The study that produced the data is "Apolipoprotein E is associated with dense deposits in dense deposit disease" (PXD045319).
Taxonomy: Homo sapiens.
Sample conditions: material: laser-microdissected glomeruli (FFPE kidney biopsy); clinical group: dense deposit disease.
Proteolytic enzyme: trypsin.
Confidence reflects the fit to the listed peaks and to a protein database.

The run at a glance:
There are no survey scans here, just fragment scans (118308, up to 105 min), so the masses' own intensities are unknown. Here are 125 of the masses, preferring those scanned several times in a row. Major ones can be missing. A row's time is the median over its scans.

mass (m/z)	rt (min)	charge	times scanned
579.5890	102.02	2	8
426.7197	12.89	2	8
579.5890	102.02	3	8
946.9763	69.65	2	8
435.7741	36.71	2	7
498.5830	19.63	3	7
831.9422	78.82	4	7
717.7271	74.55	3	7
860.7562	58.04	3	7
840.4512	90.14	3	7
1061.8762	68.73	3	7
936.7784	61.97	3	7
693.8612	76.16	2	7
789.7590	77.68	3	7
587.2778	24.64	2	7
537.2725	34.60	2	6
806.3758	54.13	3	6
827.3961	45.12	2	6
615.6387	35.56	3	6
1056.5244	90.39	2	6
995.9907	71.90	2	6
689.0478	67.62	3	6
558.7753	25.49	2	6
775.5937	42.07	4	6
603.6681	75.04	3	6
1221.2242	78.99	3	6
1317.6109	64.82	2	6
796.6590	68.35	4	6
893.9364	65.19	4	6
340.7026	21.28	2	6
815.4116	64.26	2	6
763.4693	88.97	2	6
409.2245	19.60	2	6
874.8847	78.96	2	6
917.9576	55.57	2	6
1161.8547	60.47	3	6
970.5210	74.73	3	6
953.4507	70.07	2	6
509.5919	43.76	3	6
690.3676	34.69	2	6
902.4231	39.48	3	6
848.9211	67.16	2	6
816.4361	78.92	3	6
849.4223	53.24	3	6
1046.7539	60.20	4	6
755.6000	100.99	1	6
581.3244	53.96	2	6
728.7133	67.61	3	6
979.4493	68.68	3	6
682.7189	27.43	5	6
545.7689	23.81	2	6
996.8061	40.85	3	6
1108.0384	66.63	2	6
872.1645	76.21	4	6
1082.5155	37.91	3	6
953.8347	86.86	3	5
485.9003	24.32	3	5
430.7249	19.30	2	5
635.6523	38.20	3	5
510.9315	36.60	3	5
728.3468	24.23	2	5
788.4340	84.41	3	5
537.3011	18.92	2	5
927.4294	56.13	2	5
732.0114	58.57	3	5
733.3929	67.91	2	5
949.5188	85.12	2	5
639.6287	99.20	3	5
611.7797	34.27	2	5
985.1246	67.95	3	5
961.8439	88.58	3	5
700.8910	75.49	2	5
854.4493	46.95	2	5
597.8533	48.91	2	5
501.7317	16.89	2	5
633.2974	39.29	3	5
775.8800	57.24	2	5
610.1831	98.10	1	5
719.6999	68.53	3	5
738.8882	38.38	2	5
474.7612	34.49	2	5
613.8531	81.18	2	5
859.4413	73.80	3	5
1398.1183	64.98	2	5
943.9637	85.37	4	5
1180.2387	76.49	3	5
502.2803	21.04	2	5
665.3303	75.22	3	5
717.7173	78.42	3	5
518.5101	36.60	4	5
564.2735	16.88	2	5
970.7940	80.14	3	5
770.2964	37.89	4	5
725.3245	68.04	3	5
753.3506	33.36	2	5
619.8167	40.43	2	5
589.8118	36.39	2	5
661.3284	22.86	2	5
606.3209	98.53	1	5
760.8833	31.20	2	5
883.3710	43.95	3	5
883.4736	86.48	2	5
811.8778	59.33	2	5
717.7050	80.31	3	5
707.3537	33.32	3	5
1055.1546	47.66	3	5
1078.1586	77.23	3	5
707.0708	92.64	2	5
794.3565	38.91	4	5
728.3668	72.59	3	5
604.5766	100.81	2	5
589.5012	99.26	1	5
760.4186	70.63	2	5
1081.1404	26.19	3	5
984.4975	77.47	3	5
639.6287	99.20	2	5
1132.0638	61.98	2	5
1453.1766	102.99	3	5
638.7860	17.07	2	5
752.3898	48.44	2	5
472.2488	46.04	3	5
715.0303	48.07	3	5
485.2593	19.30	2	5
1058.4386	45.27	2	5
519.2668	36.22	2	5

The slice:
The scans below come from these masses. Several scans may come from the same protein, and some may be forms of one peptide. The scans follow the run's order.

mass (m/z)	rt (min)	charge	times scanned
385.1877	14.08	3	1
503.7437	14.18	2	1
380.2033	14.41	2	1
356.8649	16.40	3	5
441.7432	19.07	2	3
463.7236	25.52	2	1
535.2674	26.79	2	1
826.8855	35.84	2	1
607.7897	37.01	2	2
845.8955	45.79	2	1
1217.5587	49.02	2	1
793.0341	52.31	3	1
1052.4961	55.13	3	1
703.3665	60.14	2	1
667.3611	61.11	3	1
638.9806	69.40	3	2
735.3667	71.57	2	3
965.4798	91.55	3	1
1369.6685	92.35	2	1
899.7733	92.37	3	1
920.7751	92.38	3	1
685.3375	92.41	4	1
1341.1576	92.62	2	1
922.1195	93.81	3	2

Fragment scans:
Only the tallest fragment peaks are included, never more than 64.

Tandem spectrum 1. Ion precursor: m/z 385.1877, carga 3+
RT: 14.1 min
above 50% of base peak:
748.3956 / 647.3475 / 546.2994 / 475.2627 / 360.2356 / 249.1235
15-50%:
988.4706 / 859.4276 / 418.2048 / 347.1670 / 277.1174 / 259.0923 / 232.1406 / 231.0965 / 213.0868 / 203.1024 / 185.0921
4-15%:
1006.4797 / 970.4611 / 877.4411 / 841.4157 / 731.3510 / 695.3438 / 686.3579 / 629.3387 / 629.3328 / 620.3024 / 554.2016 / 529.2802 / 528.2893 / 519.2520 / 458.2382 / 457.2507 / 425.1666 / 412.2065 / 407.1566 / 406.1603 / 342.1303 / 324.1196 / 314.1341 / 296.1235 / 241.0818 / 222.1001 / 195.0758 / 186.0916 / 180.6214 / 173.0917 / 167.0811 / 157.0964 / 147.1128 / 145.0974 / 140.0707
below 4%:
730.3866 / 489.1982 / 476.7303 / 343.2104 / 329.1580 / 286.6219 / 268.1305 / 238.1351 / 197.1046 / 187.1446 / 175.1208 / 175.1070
Sequence: FEETTADGRK
Conf.: firm
Source protein: Fatty acid-binding protein 5 (FABP5, Q01469)
Labelled peaks: int(TA-28) 145.0974, y1 147.1128, int(TA) 173.0917, int(TT-28) 175.1070, y3^2 180.6214, int(TT-18) 185.0921, int(TT) 203.1024, int(ET-18) 213.0868, int(ET) 231.0965, y4^2 238.1351, int(EE-18) 241.0818, a2 249.1235, int(EE) 259.0923, b2 277.1174, int(DGR) 329.1580, y3-17 343.2104, y3 360.2356, b3 406.1603, y4-18 457.2507, y4-17 458.2382, y4 475.2627, b4-18 489.1982, y5-18 528.2893, y5 546.2994, y6-18 629.3387, y6 647.3475, y7-18 730.3866, y7 748.3956, y8-18 859.4276, y8 877.4411, y9-18 988.4706, y9 1006.4797

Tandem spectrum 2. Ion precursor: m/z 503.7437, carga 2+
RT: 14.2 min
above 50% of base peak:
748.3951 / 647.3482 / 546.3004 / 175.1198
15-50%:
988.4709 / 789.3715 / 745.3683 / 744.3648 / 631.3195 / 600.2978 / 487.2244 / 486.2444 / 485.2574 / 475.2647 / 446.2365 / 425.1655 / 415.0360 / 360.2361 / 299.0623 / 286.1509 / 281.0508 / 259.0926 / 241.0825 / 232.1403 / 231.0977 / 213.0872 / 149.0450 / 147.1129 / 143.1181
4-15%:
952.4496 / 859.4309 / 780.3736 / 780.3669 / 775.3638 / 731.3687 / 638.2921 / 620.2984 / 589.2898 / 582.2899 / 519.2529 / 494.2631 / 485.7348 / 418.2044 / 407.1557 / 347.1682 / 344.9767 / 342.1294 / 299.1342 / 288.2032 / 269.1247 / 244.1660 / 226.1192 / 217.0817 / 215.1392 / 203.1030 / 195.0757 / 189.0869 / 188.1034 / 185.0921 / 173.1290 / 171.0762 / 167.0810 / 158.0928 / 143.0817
Against scan 1, this peptide measures about 147.07 Da lighter. Shared peaks include scan 1's y1, y3, y4, y5, y6 and y7. Moved by the same mass: scan 1's b3 to 259.0926 (b2 here).
Sequence: EETTADGRK
Conf.: firm
Source protein: Fatty acid-binding protein 5 (FABP5, Q01469)
Labelled peaks: y1 147.1129, a2 231.0977, b2-18 241.0825, b2 259.0926, b3-18 342.1294, y3 360.2361, y4 475.2647, y5 546.3004, y6 647.3482, y7-17 731.3687, y7 748.3951, y8-18 859.4309

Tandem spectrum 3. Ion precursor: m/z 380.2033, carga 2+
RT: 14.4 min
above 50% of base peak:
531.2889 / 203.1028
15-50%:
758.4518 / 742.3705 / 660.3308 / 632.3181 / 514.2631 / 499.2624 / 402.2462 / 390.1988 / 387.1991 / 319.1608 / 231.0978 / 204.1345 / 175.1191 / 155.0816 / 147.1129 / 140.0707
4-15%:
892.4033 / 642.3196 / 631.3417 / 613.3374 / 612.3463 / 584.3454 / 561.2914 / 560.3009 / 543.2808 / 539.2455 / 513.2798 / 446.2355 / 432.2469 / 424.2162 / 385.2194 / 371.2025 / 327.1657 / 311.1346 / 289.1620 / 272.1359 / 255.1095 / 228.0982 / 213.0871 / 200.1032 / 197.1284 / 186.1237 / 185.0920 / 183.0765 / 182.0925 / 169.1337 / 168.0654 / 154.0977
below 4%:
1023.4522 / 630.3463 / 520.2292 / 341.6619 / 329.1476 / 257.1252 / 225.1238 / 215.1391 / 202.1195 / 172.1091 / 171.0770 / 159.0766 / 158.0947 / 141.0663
Sequence: AGALGADGK
Conf.: tentative
Other possibilities: QLQADGK (speculative)
Source protein: Hephaestin (HEPH, Q9BQS7), if the peptide is right
Labelled peaks, assuming the first: y1 147.1129, a3 172.1091, b3-18 182.0925, y2-18 186.1237, b3 200.1032, y2 204.1345, y3 319.1608, p-18^2 371.2025, y4 390.1988, y6-17 543.2808, y6 560.3009, y7 631.3417

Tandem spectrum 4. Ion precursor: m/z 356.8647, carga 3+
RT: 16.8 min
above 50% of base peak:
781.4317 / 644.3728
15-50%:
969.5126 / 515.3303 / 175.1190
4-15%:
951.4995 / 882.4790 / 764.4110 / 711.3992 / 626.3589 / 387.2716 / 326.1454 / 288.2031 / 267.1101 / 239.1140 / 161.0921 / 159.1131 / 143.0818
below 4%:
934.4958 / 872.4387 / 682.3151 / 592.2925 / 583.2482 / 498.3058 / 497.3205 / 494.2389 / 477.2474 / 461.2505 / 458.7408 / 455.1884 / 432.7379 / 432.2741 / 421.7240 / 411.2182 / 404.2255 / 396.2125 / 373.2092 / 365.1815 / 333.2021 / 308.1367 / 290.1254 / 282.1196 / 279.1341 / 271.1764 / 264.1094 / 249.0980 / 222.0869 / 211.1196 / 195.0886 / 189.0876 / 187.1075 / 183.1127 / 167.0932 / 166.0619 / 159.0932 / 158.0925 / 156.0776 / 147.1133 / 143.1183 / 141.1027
Sequence: VSTHEQVLR
Conf.: firm
Source protein: Keratin, type I cytoskeletal 14 (KRT14, P02533) (or a close relative), a common contaminant
Labelled peaks: y1-17 158.0925, a2 159.1131, int(ST-28) 161.0921, y1 175.1190, b2 187.1075, int(ST) 189.0876, int(TH-28) 211.1196, int(TH) 239.1140, int(HE-18) 249.0980, int(HE) 267.1101, y2-17 271.1764, y2 288.2031, int(STH-18) 308.1367, int(STH) 326.1454, y3 387.2716, y7-18^2 432.7379, int(STHE) 455.1884, int(HEQV) 494.2389, y4-18 497.3205, y4-17 498.3058, y4 515.3303, y5-18 626.3589, y5 644.3728, b6 682.3151, y6-17 764.4110, y6 781.4317, y7 882.4790, y8-18 951.4995, y8 969.5126

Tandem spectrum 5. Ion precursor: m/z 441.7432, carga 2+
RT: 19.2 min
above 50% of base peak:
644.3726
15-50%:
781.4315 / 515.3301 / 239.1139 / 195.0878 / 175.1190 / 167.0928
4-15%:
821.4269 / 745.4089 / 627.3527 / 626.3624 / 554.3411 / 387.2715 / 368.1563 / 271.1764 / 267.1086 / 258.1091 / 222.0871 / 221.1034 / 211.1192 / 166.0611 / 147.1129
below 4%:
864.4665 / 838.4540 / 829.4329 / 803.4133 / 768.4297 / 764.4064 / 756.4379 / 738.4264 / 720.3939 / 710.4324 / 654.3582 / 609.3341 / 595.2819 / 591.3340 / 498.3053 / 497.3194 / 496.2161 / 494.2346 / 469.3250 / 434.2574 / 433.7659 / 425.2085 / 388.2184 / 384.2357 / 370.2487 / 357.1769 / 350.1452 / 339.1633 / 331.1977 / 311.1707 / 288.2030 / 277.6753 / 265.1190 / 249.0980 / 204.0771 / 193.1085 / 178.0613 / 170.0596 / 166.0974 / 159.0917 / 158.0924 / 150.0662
Against scan 4, this peptide measures about 186.10 Da lighter. Shared peaks include scan 4's y1, y2, y3, y4, y5 and y6. Moved by the same mass: scan 4's b6 to 496.2161 (b4 here).
Sequence: THEQVLR
Conf.: firm
Source protein: Keratin, type I cytoskeletal 14 (KRT14, P02533) (or a close relative), a common contaminant
Labelled peaks: y1-17 158.0924, y1 175.1190, a2 211.1192, b2-18 221.1034, b2 239.1139, int(HE-18) 249.0980, int(EQ) 258.1091, int(HE) 267.1086, y2-17 271.1764, y2 288.2030, int(EQV-18) 339.1633, b3-18 350.1452, int(EQV) 357.1769, b3 368.1563, y3-17 370.2487, y3 387.2715, int(HEQV) 494.2346, b4 496.2161, y4-18 497.3194, y4-17 498.3053, y4 515.3301, b5 595.2819, y5-18 626.3624, y5 644.3726, y6-17 764.4064, y6 781.4315

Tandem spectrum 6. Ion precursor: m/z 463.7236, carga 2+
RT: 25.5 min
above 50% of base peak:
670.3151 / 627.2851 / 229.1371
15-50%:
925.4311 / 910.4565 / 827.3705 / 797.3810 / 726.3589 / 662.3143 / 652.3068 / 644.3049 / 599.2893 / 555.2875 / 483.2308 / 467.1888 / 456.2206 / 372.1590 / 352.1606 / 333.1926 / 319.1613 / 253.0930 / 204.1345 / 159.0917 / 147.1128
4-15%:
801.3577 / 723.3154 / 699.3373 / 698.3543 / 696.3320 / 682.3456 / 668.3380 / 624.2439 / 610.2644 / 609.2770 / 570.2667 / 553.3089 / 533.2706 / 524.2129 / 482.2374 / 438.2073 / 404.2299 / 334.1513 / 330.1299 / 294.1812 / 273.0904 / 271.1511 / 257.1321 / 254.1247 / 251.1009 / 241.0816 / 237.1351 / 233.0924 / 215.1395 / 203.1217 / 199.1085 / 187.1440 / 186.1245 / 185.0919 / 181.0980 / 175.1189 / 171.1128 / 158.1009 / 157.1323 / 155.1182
Sequence: [Delta:H(2)C(2)]-VMDVHDGK
Conf.: good
Source protein: Keratin, type I cytoskeletal 14 (KRT14, P02533) (or a close relative), a common contaminant
Labelled peaks: y1 147.1128, y2-18 186.1245, y2 204.1345, a2 229.1371, b2 257.1321, y3 319.1613, int(DVH) 352.1606, b3 372.1590, y4-18 438.2073, y4 456.2206, int(DVHD) 467.1888, y5 555.2875, y6-18 652.3068, y6 670.3151, b6 723.3154, y7 801.3577

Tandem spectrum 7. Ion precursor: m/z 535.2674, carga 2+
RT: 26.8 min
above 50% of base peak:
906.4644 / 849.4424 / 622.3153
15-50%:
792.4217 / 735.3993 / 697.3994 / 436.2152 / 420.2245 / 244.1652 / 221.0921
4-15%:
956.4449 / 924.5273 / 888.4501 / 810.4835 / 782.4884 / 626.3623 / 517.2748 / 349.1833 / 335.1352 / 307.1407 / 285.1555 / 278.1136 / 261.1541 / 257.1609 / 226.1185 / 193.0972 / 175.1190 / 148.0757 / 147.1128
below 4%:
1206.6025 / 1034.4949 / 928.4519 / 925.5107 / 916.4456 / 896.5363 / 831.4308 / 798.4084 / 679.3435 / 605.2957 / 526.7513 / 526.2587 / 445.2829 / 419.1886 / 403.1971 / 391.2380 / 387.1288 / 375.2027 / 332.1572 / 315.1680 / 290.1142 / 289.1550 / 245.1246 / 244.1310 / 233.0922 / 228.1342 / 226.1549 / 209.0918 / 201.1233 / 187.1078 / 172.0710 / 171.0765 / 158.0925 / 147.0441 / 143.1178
Sequence: YGGGLSVSSSR
Conf.: firm
Source protein: Keratin, type I cytoskeletal 14 (KRT14, P02533) (or a close relative), a common contaminant
Labelled peaks: y1-17 158.0925, int(GGG) 172.0710, y1 175.1190, int(SV) 187.1078, a2 193.0972, int(LS) 201.1233, b2 221.0921, int(GGL) 228.1342, y2-17 245.1246, b3 278.1136, int(GGGL) 285.1555, a4 307.1407, int(GGLS) 315.1680, y3-17 332.1572, b4 335.1352, y3 349.1833, y4-17 419.1886, y4 436.2152, y5-18 517.2748, p-18^2 526.2587, p-17^2 526.7513, y6 622.3153, y7 735.3993, y8 792.4217, y9-18 831.4308, y9 849.4424, y10-18 888.4501, y10 906.4644

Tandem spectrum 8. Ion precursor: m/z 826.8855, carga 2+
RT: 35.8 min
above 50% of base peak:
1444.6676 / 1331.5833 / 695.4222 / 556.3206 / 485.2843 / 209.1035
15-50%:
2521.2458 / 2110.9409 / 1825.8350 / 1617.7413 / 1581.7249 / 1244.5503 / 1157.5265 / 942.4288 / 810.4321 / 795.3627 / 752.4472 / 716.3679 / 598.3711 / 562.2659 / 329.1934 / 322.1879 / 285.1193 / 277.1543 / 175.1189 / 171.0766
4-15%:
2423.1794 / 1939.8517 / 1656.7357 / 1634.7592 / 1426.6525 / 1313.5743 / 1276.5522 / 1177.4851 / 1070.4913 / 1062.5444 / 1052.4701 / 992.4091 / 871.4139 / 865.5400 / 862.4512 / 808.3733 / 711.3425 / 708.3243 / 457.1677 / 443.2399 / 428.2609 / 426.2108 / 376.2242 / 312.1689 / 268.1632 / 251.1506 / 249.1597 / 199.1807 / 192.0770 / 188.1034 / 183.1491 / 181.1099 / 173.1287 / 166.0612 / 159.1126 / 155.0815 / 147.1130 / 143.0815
Sequence: AHLSSSQFSSGSQSSR
Conf.: firm
Source protein: Keratin, type I cytoskeletal 14 (KRT14, P02533) (or a close relative), a common contaminant
Labelled peaks: y1 175.1189, a2 181.1099, b2 209.1035, b3 322.1879, y7 708.3243, b7 711.3425, y8 795.3627, y9 942.4288, y10-18 1052.4701, y10 1070.4913, y11 1157.5265, y12 1244.5503, y13-18 1313.5743, y13 1331.5833, y14-18 1426.6525, y14 1444.6676, y15 1581.7249

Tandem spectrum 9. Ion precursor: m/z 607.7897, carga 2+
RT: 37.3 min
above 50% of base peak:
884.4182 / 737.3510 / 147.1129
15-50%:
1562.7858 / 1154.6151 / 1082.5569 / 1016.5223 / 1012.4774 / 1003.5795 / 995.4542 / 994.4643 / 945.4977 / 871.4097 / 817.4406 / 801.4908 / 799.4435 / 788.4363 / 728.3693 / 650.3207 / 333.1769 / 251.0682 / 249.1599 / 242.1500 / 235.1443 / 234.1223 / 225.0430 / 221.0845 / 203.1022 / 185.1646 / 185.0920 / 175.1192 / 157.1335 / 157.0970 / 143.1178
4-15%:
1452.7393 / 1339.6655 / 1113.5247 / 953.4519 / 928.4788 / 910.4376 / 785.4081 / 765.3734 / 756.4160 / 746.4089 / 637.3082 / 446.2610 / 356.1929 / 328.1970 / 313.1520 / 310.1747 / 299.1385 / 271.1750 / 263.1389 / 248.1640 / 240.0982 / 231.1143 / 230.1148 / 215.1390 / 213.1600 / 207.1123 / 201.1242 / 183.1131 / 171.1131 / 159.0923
Sequence: TTQFSCTLGEK
Conf.: firm
Source protein: Fatty acid-binding protein 5 (FABP5, Q01469)
Labelled peaks: y1 147.1129, b2-18 185.0920, b2 203.1022, b3-18 313.1520, y3 333.1769, y4 446.2610, y6 650.3207, y7 737.3510, y8 884.4182, y9-18 994.4643, y9-17 995.4542, y9 1012.4774, y10 1113.5247

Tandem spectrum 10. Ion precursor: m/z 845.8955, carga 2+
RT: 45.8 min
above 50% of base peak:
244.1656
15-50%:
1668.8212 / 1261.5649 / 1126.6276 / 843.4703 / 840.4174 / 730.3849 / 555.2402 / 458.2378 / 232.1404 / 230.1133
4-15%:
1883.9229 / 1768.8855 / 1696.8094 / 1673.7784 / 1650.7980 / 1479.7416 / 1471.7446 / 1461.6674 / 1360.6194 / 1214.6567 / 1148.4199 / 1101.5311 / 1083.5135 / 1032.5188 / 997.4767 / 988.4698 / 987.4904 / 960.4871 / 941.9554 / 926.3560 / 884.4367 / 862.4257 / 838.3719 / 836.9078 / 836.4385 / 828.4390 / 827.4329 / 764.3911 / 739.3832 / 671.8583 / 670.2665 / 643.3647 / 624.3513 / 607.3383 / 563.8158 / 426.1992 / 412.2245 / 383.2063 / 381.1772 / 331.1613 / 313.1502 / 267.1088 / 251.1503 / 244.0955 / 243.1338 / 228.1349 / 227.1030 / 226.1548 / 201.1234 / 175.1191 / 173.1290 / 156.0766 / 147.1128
Sequence: TQTVC[Carbamidomethyl]NFTDGALVQH
Conf.: firm
Source protein: Fatty acid-binding protein 5 (FABP5, Q01469) (or a close relative)
Labelled peaks: y1 156.0766, b2 230.1133, y2-17 267.1088, b3-18 313.1502, b3 331.1613, y3 383.2063, b4-18 412.2245, y6 624.3513, y7 739.3832, y8 840.4174, y9 987.4904, y10-18 1083.5135, y10 1101.5311, y11 1261.5649, y12 1360.6194, y13 1461.6674

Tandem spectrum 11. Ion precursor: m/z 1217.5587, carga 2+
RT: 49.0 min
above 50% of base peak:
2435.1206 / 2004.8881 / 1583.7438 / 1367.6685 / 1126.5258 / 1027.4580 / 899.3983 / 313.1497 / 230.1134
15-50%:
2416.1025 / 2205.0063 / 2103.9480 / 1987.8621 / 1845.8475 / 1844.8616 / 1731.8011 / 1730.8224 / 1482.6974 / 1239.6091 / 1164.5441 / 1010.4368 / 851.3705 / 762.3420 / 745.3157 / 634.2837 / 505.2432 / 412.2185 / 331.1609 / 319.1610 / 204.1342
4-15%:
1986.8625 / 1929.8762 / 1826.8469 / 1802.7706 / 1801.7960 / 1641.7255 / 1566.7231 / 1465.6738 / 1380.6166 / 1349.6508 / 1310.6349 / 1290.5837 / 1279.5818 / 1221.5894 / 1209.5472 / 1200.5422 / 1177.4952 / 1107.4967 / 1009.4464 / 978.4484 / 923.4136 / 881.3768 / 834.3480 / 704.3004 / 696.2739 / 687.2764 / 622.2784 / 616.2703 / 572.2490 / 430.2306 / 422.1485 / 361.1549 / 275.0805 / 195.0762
Against scan 10, the neutral mass is about 743.33 Da heavier. Recurring here: that scan's b2 and b3. Moved by the same mass: that scan's y1 to 899.3983 (y7 here), y3 to 1126.5258 (y9 here), y6 to 1367.6685 (y12 here), y7 to 1482.6974 (y13 here), y8 to 1583.7438 (y14 here).
Sequence: TQTVC[Carbamidomethyl]NFTDGALVQHQEWDGK
Conf.: firm
Source protein: Fatty acid-binding protein 5 (FABP5, Q01469) (or a close relative)
Labelled peaks: y2 204.1342, b2 230.1134, int(C[Carbamidomethyl]N) 275.0805, b3-18 313.1497, y3 319.1610, b3 331.1609, int(TVC[Carbamidomethyl]) 361.1549, b4-18 412.2185, int(C[Carbamidomethyl]NF) 422.1485, b4 430.2306, y4 505.2432, b5-18 572.2490, y5-18 616.2703, y5 634.2837, b6-17 687.2764, b6 704.3004, y6-17 745.3157, y6 762.3420, b7-17 834.3480, b7 851.3705, y7 899.3983, y8-18 1009.4464, y8-17 1010.4368, y8 1027.4580, y9 1126.5258, b11-18 1177.4952, y10-18 1221.5894, y10 1239.6091, b12-18 1290.5837, y12-18 1349.6508, y12 1367.6685, y13-17 1465.6738, y13 1482.6974, y14-17 1566.7231, y14 1583.7438, y15 1730.8224, y16-18 1826.8469, y16 1844.8616, b17 1929.8762, y17-18 1986.8625, y17-17 1987.8621, y17 2004.8881, y18 2103.9480, y19 2205.0063

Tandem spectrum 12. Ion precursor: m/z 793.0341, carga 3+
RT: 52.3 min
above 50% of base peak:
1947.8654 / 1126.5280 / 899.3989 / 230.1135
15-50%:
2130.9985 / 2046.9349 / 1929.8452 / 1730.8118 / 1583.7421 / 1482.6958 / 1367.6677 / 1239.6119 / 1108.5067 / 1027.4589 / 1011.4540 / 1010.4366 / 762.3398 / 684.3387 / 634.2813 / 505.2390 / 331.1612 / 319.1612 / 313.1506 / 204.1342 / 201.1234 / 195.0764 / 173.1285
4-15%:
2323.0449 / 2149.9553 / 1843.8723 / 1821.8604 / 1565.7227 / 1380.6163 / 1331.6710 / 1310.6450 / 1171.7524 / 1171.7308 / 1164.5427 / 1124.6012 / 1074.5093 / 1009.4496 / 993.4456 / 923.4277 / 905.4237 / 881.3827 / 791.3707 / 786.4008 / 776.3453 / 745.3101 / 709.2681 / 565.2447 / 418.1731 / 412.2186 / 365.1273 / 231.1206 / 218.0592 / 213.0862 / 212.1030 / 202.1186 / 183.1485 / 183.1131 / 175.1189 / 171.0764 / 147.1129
Compared with scan 11, this peptide measures about 57.02 Da lighter. The peaks in common include that scan's y7, y8, y9, y10, y12, y13, y14 and y15. Shifted by that mass: scan 11's y17 to 1947.8654, y18 to 2046.9349.
Sequence: TQTVCNFTDGALVQHQEWDGK
Conf.: firm
Source protein: Fatty acid-binding protein 5 (FABP5, Q01469) (or a close relative)
Labelled peaks: y1 147.1129, int(TV-28) 173.1285, int(TV-18) 183.1131, int(TV) 201.1234, a2 202.1186, y2 204.1342, b2-18 212.1030, b2-17 213.0862, int(CN) 218.0592, b2 230.1135, b3-18 313.1506, y3 319.1612, b3 331.1612, int(CNF) 365.1273, b4-18 412.2186, int(TVCN) 418.1731, y4 505.2390, y5 634.2813, y12^2 684.3387, y6-17 745.3101, y6 762.3398, b7-18 776.3453, y7-18 881.3827, y7 899.3989, y8-18 1009.4496, y8 1027.4589, y9-18 1108.5067, y9 1126.5280, y10 1239.6119, y11 1310.6450, y12 1367.6677, y13 1482.6958, y14-18 1565.7227, y14 1583.7421, y15 1730.8118, y17-18 1929.8452, y17 1947.8654, y18 2046.9349

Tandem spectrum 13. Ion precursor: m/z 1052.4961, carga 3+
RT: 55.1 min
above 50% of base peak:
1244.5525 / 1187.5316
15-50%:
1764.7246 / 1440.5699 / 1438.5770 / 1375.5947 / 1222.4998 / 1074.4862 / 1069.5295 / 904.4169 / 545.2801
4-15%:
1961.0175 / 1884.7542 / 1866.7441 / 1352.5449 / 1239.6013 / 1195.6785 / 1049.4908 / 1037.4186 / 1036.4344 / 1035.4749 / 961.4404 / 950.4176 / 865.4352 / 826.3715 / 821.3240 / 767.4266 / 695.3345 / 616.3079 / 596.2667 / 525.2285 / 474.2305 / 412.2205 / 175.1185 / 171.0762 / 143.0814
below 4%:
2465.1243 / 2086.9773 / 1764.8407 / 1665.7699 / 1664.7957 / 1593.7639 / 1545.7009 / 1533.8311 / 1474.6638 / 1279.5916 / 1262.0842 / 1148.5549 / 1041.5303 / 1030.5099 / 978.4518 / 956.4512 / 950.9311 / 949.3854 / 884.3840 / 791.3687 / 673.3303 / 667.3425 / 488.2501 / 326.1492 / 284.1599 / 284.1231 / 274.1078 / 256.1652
Sequence: GPEGAQGPRGEPGTPGSPGPAGASGN[Deamidated]PGTDGIPGAK with an M+2 precursor
Conf.: speculative
Other possibilities: GPEGAQGPRGEPGTPGSPGPAGASGNPGTDGIPGAK with an M+3 precursor (speculative); GPEGAQ[Deamidated]GPRGEPGTPGSPGPAGASGNPGTDGIPGAK with an M+2 precursor (speculative)
Source protein: Collagen alpha-1(II) chain (COL2A1, P02458), if the peptide is right
Labelled peaks, assuming the first: b3 284.1231, b22^2 956.4512, b24^2 1035.4749

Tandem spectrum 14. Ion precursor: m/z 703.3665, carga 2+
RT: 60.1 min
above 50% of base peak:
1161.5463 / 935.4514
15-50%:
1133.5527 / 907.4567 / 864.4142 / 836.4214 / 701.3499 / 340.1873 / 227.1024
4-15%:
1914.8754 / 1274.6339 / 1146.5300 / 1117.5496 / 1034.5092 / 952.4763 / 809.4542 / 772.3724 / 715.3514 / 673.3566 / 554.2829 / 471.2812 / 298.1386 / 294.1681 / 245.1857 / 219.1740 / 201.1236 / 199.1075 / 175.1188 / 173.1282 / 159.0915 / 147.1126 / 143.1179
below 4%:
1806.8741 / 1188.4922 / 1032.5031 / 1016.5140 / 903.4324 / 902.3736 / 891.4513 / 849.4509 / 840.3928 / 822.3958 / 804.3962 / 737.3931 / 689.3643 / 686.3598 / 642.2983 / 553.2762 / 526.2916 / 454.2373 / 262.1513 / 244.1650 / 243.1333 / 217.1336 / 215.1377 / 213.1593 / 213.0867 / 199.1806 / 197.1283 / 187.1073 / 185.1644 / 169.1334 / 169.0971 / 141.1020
Sequence: RHPYFYAPELL
Conf.: firm
Source protein: Albumin (ALB, P02768)
Labelled peaks: int(AP-28) 141.1020, int(AP) 169.0971, int(PE-28) 199.1075, int(EL-28) 215.1377, int(PE) 227.1024, int(EL) 243.1333, y2 245.1857, b2 294.1681, int(APE) 298.1386, int(PEL) 340.1873, y4 471.2812, a4 526.2916, b4 554.2829, a5 673.3566, b5 701.3499, a6 836.4214, b6 864.4142, a7 907.4567, b7 935.4514, b8 1032.5031, a9 1133.5527, b9 1161.5463, b10 1274.6339

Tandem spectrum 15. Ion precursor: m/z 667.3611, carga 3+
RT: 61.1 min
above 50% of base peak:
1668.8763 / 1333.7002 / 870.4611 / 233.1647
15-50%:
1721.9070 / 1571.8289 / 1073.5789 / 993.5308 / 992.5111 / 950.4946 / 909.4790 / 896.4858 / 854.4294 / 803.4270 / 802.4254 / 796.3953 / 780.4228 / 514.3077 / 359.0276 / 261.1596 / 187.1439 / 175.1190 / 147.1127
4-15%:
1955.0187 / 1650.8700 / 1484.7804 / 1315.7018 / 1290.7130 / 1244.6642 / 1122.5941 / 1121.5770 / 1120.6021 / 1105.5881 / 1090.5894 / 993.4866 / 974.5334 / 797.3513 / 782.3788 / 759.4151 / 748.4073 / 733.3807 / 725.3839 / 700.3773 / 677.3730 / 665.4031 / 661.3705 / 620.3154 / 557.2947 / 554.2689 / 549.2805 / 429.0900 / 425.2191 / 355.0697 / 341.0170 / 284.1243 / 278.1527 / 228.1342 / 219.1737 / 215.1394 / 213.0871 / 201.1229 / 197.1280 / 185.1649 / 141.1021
Sequence: FIAPSGHGLKPLDIEFMK
Conf.: firm
Source protein: Septin-7 (SEPTIN7, Q16181)
Labelled peaks: y1 147.1127, a2 233.1647, b2 261.1596, y2 278.1527, y3 425.2191, int(PSGHGL) 549.2805, y4 554.2689, y6 782.3788, y16^2 870.4611, y8 992.5111, y9 1120.6021, y11 1290.7130, b13-18 1315.7018, y13 1484.7804, y14 1571.8289, y15-18 1650.8700, y15 1668.8763, y16-18 1721.9070

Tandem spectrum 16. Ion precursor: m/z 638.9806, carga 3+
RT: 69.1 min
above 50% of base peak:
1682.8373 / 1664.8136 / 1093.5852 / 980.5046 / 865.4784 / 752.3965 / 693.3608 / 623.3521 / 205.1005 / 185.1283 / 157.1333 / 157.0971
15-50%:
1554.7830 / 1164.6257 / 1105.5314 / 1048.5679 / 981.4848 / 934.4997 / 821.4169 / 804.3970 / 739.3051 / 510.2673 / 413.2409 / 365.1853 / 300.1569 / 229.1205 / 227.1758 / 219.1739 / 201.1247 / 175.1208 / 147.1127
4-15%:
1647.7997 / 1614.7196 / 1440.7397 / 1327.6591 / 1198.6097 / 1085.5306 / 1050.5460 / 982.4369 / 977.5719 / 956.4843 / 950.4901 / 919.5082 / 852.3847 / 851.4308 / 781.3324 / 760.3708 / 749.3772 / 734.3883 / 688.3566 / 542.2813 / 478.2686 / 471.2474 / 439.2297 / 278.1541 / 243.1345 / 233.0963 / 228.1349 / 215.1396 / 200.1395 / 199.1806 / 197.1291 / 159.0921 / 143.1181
Sequence: TMQNLEIELQSQLSMK, carrying a sodium ion in place of a proton (+21.982 Da) at an undetermined site
Conf.: good
Source protein: Keratin, type I cytoskeletal 14 (KRT14, P02533) (or a close relative), a common contaminant
Labelled peaks: y1 147.1127, a2 205.1005, b2 233.0963, y2 278.1541, y3 365.1853, y4 478.2686, y6 693.3608, b6 739.3051, y7-17 804.3970, y7 821.4169, b7 852.3847, y8 934.4997, y11 1327.6591, y12 1440.7397, y13 1554.7830, y14-18 1664.8136, y14 1682.8373

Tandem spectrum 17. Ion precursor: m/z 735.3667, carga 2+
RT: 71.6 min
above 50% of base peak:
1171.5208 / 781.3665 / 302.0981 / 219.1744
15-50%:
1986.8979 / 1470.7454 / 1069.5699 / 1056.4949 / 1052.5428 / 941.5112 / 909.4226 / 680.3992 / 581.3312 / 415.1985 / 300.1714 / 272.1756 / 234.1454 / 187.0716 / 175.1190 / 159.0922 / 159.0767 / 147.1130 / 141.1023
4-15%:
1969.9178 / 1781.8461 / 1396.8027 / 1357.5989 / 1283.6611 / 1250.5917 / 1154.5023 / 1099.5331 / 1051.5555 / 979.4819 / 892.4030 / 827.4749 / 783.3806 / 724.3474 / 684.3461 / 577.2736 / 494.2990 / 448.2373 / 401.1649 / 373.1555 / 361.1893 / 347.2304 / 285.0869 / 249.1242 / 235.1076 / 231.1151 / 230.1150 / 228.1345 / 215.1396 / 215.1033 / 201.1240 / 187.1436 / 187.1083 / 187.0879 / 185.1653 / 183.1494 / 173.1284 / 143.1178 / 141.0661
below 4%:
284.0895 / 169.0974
Sequence: DADVQNFVSFISK
Conf.: firm
Source protein: Enoyl-CoA delta isomerase 1, mitochondrial (ECI1, P42126)
Labelled peaks: y1 147.1130, a2 159.0767, b2 187.0716, y2 234.1454, b3-18 284.0895, b3 302.0981, y3 347.2304, int(NFV) 361.1893, b4 401.1649, y4 494.2990, y5 581.3312, y6 680.3992, y7 827.4749, y8 941.5112, y9-18 1051.5555, y9-17 1052.5428, y9 1069.5699, y11 1283.6611
Likely co-fragmented peptide: LWDFQGFEC[Carbamidomethyl]IR (2+, m/z 735.85): y1 175.1190, b2 300.1714, b3 415.1985, y3 448.2373, y4 577.2736, y5 724.3474, y6 781.3665, y7 909.4226, y8 1056.4949, y9 1171.5208, y10 1357.5989

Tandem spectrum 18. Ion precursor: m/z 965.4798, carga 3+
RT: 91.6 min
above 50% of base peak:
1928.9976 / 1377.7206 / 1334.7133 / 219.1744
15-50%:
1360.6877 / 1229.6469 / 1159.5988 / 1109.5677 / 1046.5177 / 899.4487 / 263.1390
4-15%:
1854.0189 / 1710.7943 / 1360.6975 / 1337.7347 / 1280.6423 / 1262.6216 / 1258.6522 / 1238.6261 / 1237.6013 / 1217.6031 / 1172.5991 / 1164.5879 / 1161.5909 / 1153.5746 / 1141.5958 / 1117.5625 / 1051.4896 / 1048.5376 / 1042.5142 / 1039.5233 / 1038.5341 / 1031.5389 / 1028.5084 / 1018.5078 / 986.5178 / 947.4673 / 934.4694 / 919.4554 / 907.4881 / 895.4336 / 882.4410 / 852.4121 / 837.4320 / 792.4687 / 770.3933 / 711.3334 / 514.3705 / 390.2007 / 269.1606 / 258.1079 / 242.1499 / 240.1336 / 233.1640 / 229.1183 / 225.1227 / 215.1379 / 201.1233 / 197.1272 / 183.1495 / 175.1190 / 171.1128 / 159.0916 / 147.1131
Sequence: no peptide assigned

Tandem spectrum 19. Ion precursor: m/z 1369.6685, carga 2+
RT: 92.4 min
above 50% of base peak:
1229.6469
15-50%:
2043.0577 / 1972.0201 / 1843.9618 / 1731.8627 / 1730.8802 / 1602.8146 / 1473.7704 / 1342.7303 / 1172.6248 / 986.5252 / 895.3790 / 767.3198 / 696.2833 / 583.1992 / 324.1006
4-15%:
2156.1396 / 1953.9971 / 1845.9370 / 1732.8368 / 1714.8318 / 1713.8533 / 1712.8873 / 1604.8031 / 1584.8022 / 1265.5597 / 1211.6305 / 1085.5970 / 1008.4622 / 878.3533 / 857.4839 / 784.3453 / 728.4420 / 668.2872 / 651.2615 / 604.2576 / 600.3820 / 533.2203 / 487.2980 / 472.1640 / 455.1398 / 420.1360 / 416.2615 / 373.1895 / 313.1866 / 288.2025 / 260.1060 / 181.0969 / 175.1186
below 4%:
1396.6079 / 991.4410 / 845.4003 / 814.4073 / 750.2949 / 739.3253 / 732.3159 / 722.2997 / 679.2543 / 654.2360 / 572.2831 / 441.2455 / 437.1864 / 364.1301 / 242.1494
Sequence: YC[Carbamidomethyl]MQLAQIQEMIGSVEEQLAQLR
Conf.: firm
Source protein: Keratin, type I cytoskeletal 14 (KRT14, P02533) (or a close relative), a common contaminant
Labelled peaks: y1 175.1186, int(QL) 242.1494, int(MQ) 260.1060, y2 288.2025, int(QLA) 313.1866, b2 324.1006, int(MQL) 373.1895, y3 416.2615, int(C[Carbamidomethyl]MQ) 420.1360, int(QLAQ) 441.2455, b3 455.1398, y4 487.2980, int(C[Carbamidomethyl]MQL) 533.2203, b4 583.1992, y5 600.3820, a5 668.2872, b5-17 679.2543, b5 696.2833, y6 728.4420, a6 739.3253, b6-17 750.2949, b6 767.3198, y7 857.4839, b7-17 878.3533, b7 895.3790, y8 986.5252, b8-17 991.4410, b8 1008.4622, y9 1085.5970, y10 1172.6248, y11-18 1211.6305, y11 1229.6469, b10 1265.5597, y12 1342.7303, b11 1396.6079, y13 1473.7704, y14-18 1584.8022, y14 1602.8146, y15-17 1713.8533, y15 1730.8802, y16 1843.9618, y17-18 1953.9971, y17 1972.0201, y18 2043.0577, y19 2156.1396

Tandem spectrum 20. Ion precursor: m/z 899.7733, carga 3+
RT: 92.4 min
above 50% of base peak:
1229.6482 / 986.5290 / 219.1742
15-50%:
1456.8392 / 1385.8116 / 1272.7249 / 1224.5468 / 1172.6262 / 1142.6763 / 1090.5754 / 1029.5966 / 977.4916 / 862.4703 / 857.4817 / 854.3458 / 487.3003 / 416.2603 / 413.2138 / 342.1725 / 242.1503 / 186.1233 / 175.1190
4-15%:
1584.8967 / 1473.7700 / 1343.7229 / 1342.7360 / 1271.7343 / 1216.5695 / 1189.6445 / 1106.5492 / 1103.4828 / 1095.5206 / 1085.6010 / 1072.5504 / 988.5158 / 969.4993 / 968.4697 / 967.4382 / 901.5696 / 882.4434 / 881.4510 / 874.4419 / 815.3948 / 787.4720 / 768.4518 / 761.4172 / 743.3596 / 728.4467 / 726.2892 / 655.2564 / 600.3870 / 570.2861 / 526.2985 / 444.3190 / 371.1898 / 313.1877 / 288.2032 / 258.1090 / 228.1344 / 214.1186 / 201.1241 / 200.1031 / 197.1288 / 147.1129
Compared with scan 19, this peptide measures about 41.02 Da lighter. The peaks in common include that scan's y6, y7, y8, y9, y10, y11, y12 and y13. Shifted by that mass: scan 19's b5 to 655.2564, b6 to 726.2892, b7 to 854.3458, b8 to 967.4382, b10 to 1224.5468.
Sequence: YCM[Oxidation]QLAQIQEMIGSVEEQLAQLR
Conf.: firm
Source protein: Keratin, type I cytoskeletal 14 (KRT14, P02533) (or a close relative), a common contaminant
Labelled peaks: y1 175.1190, int(AQ) 200.1031, int(QL) 242.1503, int(QE) 258.1090, y2 288.2032, int(QLA) 313.1877, int(IQE) 371.1898, y3 416.2603, y4 487.3003, y5 600.3870, b5 655.2564, b6 726.2892, y6 728.4467, b7 854.3458, y7 857.4817, b8 967.4382, y8-17 969.4993, y17-18^2 977.4916, y8 986.5290, y9 1085.6010, y10 1172.6262, b10 1224.5468, y11 1229.6482, y12 1342.7360, y13 1473.7700

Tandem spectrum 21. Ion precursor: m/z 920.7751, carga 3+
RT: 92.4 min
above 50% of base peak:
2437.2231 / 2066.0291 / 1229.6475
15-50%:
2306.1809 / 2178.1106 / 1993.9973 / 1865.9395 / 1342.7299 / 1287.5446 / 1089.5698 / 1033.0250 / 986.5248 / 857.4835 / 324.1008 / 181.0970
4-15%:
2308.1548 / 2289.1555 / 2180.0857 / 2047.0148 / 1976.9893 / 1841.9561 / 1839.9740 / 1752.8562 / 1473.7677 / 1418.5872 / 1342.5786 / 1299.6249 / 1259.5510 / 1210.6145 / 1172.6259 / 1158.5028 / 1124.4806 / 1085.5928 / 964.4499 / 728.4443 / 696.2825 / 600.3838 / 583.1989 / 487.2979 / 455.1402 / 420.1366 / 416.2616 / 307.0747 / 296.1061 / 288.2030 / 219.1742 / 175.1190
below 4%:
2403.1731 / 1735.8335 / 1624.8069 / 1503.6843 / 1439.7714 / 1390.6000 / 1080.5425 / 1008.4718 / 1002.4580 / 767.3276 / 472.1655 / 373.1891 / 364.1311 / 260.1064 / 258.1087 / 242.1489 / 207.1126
Against scan 19, this peptide measures about 21.98 Da heavier. The peaks in common include that scan's y6, y7, y8, y9, y10, y11, y12 and y13. Shifted by that mass: scan 19's b10 to 1287.5446, b11 to 1418.5872, y14 to 1624.8069, y15 to 1752.8562, y16 to 1865.9395.
Sequence: YC[Carbamidomethyl]MQLAQIQEMIGSVEEQLAQLR + a sodium ion in place of a proton (+21.982 Da) (site open)
Conf.: good
Source protein: Keratin, type I cytoskeletal 14 (KRT14, P02533) (or a close relative), a common contaminant
Labelled peaks: y1 175.1190, int(QL) 242.1489, int(EQ) 258.1087, int(MQ) 260.1064, y2 288.2030, a2 296.1061, b2 324.1008, int(MQL) 373.1891, y3 416.2616, int(C[Carbamidomethyl]MQ) 420.1366, b3 455.1402, y4 487.2979, b4 583.1989, y5 600.3838, b5 696.2825, y6 728.4443, b6 767.3276, y7 857.4835, y8 986.5248, b8 1008.4718, y18^2 1033.0250, y9 1085.5928, y19^2 1089.5698, y10 1172.6259, y11 1229.6475, a10 1259.5510, b10 1287.5446, y12 1342.7299, a11 1390.6000, b11 1418.5872, y13 1473.7677, y14 1624.8069, y15-17 1735.8335, y15 1752.8562, y16 1865.9395, y17-17 1976.9893, y17 1993.9973, y18-18 2047.0148, y19 2178.1106, y20-17 2289.1555, y20 2306.1809, y21 2437.2231

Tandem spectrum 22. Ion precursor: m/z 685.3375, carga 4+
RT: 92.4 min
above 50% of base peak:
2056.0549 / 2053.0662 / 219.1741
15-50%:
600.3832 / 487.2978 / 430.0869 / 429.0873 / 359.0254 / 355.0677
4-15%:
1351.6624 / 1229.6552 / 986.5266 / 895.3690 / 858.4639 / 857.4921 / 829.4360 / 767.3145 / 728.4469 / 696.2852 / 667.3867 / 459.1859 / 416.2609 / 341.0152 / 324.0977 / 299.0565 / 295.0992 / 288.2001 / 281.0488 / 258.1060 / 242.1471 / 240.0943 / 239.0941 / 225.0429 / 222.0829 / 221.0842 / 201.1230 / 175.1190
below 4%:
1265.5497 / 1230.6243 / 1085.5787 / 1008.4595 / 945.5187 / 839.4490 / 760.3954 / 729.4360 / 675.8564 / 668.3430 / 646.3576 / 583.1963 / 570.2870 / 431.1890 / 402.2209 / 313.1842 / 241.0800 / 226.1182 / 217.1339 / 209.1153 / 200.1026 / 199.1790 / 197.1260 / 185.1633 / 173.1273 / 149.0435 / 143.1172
The same neutral mass as scan 19, in a different charge state and at about the same time. The peaks in common include that scan's y3, y4, y5, y6, y7, y8, y9 and y11.
Sequence: YC[Carbamidomethyl]MQLAQIQEMIGSVEEQLAQLR
Conf.: firm
Source protein: Keratin, type I cytoskeletal 14 (KRT14, P02533) (or a close relative), a common contaminant
Labelled peaks: y1 175.1190, y2 288.2001, b2 324.0977, y3 416.2609, y4 487.2978, b4 583.1963, y5 600.3832, b5 696.2852, y6 728.4469, b6 767.3145, y7 857.4921, b7 895.3690, y8 986.5266, b8 1008.4595, y9 1085.5787, y11 1229.6552, b10 1265.5497

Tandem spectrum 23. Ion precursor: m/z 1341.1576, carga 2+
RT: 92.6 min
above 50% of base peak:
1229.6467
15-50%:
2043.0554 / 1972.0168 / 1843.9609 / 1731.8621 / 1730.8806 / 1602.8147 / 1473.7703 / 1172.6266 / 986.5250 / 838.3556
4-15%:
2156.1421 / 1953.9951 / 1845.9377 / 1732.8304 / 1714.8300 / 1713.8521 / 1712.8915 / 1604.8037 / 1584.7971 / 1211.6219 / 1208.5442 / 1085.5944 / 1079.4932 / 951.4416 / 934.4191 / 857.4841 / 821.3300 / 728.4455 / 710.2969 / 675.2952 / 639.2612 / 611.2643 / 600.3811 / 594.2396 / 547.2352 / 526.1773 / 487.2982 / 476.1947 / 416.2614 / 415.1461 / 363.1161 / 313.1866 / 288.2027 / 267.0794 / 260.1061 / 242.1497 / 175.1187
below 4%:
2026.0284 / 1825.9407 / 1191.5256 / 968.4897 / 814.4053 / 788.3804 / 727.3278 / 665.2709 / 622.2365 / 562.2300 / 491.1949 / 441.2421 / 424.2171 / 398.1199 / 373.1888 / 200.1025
Relative to scan 22, the neutral mass is about 57.02 Da lighter. The peaks in common include scan 22's y3, y4, y5, y6, y7, y8, y9 and y11. Moved by the same mass: that scan's b2 to 267.0794, b4 to 526.1773, b5 to 639.2612, b6 to 710.2969, b7 to 838.3556.
Sequence: YCMQLAQIQEMIGSVEEQLAQLR
Conf.: firm
Source protein: Keratin, type I cytoskeletal 14 (KRT14, P02533) (or a close relative), a common contaminant
Labelled peaks: y1 175.1187, int(AQ) 200.1025, int(QL) 242.1497, int(MQ) 260.1061, b2 267.0794, y2 288.2027, int(QLA) 313.1866, int(CMQ) 363.1161, int(MQL) 373.1888, b3 398.1199, y3 416.2614, int(QLAQ) 441.2421, y4 487.2982, b4 526.1773, y5 600.3811, a5 611.2643, b5-17 622.2365, b5 639.2612, b6 710.2969, y6 728.4455, b7-17 821.3300, b7 838.3556, y7 857.4841, b8-17 934.4191, b8 951.4416, y8 986.5250, b9 1079.4932, y9 1085.5944, y10 1172.6266, b10-17 1191.5256, b10 1208.5442, y11 1229.6467, y13 1473.7703, y14-18 1584.7971, y14 1602.8147, y15-17 1713.8521, y15 1730.8806, y16-18 1825.9407, y16 1843.9609, y17-18 1953.9951, y17 1972.0168, y18-17 2026.0284, y18 2043.0554, y19 2156.1421

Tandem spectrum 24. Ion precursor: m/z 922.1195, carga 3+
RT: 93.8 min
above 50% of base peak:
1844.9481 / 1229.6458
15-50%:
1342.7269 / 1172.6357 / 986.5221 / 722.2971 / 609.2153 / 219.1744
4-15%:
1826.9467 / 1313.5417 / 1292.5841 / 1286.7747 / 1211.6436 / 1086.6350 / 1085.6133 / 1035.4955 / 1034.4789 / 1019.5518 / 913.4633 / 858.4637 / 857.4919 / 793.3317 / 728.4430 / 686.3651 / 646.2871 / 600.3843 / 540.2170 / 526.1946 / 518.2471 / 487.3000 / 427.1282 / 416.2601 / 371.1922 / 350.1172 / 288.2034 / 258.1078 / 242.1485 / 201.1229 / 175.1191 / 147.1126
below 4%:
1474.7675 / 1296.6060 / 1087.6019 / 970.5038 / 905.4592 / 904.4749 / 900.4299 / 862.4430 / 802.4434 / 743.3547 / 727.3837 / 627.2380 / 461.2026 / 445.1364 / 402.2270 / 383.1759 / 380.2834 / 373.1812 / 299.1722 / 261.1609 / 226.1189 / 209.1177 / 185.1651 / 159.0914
Relative to scan 19, the neutral mass is about 26.01 Da heavier. Shared peaks include that scan's y5, y6, y7, y8, y9, y10, y11 and y12. Moved by the same mass: scan 19's b2 to 350.1172, b4 to 609.2153, b5 to 722.2971, b6 to 793.3317, b8 to 1034.4789.
Sequence: [Delta:H(2)C(2)]-YC[Carbamidomethyl]MQLAQIQEMIGSVEEQLAQLR
Conf.: good
Source protein: Keratin, type I cytoskeletal 14 (KRT14, P02533) (or a close relative), a common contaminant
Labelled peaks: y1 175.1191, int(QL) 242.1485, int(QE) 258.1078, y2 288.2034, b2 350.1172, int(IQE) 371.1922, y3 416.2601, y4 487.3000, y5 600.3843, b4 609.2153, b5 722.2971, y6 728.4430, b6 793.3317, y7 857.4919, y16-18^2 913.4633, y8 986.5221, b8 1034.4789, y9 1085.6133, y10 1172.6357, y11-18 1211.6436, y11 1229.6458, y12 1342.7269, y16-17 1826.9467

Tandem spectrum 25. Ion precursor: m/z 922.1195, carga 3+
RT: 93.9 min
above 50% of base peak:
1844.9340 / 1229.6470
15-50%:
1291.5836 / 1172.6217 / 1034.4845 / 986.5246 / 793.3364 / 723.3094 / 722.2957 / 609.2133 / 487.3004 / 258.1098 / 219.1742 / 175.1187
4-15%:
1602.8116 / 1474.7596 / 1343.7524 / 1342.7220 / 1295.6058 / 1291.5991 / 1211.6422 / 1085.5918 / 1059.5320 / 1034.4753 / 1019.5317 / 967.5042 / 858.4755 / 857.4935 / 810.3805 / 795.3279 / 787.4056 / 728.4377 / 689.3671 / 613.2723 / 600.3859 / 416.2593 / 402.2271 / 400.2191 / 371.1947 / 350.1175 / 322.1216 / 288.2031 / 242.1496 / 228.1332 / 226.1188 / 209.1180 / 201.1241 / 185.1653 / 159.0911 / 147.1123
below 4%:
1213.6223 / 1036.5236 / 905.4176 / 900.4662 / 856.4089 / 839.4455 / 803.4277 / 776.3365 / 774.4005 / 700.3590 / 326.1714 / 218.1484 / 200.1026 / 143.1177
Same precursor as scan 24 and at about the same time. The peaks in common include that scan's y5, y6, y7, y8, y9, y10, y11 and y12.
Sequence: [Delta:H(2)C(2)]-YC[Carbamidomethyl]MQLAQIQEMIGSVEEQLAQLR
Conf.: good
Source protein: Keratin, type I cytoskeletal 14 (KRT14, P02533) (or a close relative), a common contaminant
Labelled peaks: y1 175.1187, int(AQ) 200.1026, int(QL) 242.1496, int(QE) 258.1098, y2 288.2031, a2 322.1216, b2 350.1175, int(IQE) 371.1947, y3 416.2593, y4 487.3004, y5 600.3859, b4 609.2133, b5 722.2957, y6 728.4377, b6 793.3364, y7 857.4935, y8 986.5246, b8 1034.4753, y9 1085.5918, y10 1172.6217, y11-18 1211.6422, y11 1229.6470, b10 1291.5836, y12 1342.7220, y14 1602.8116

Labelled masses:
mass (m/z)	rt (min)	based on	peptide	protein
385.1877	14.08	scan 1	FEETTADGRK	FABP5
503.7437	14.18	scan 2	EETTADGRK	FABP5
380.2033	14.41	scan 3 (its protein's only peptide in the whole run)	AGALGADGK (uncertain)	HEPH, if the peptide is right (rests on one peptide)
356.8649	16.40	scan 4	VSTHEQVLR	KRT14 (or a close relative), a contaminant
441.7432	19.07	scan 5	THEQVLR	KRT14 (or a close relative), a contaminant
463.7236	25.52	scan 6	[Delta:H(2)C(2)]-VMDVHDGK	KRT14 (or a close relative), a contaminant
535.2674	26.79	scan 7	YGGGLSVSSSR	KRT14 (or a close relative), a contaminant
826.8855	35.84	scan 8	AHLSSSQFSSGSQSSR	KRT14 (or a close relative), a contaminant
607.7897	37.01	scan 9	TTQFSCTLGEK	FABP5
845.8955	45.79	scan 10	TQTVC[Carbamidomethyl]NFTDGALVQH	FABP5 (or a close relative)
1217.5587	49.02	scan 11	TQTVC[Carbamidomethyl]NFTDGALVQHQEWDGK	FABP5 (or a close relative)
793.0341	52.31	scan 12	TQTVCNFTDGALVQHQEWDGK	FABP5 (or a close relative)
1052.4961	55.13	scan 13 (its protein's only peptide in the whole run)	GPEGAQGPRGEPGTPGSPGPAGASGN[Deamidated]PGTDGIPGAK with an M+2 precursor (only a guess)	COL2A1, if the peptide is right (rests on one peptide)
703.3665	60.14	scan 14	RHPYFYAPELL	ALB
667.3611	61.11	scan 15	FIAPSGHGLKPLDIEFMK	SEPTIN7
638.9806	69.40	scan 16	TMQNLEIELQSQLSMK plus a sodium ion in place of a proton (+21.982 Da), site not determined	KRT14 (or a close relative), a contaminant
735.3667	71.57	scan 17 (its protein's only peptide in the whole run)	DADVQNFVSFISK	ECI1 (rests on one peptide)
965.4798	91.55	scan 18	unlabelled	-
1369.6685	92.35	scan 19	YC[Carbamidomethyl]MQLAQIQEMIGSVEEQLAQLR	KRT14 (or a close relative), a contaminant
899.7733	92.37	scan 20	YCM[Oxidation]QLAQIQEMIGSVEEQLAQLR	KRT14 (or a close relative), a contaminant
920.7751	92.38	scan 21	YC[Carbamidomethyl]MQLAQIQEMIGSVEEQLAQLR plus a sodium ion in place of a proton (+21.982 Da), site not determined	KRT14 (or a close relative), a contaminant
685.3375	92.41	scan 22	YC[Carbamidomethyl]MQLAQIQEMIGSVEEQLAQLR	KRT14 (or a close relative), a contaminant
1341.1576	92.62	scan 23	YCMQLAQIQEMIGSVEEQLAQLR	KRT14 (or a close relative), a contaminant
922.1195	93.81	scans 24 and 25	[Delta:H(2)C(2)]-YC[Carbamidomethyl]MQLAQIQEMIGSVEEQLAQLR	KRT14 (or a close relative), a contaminant

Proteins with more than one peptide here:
- Scans 1, 2, 9, 10, 11 and 12: 5 peptides of Fatty acid-binding protein 5 (FABP5, Q01469). These scans cover residues 62-103 of its 135 residues. 2 of the peptides could also come from a close relative.
- Scans 4, 5, 6, 7, 8, 16, 19, 20, 21, 22, 23, 24 and 25: 7 peptides of Keratin, type I cytoskeletal 14 (KRT14, P02533), a common contaminant. These scans cover residues 46-56, 337-352, 366-388, 424-439, 452-459 and 461-469 of its 472 residues.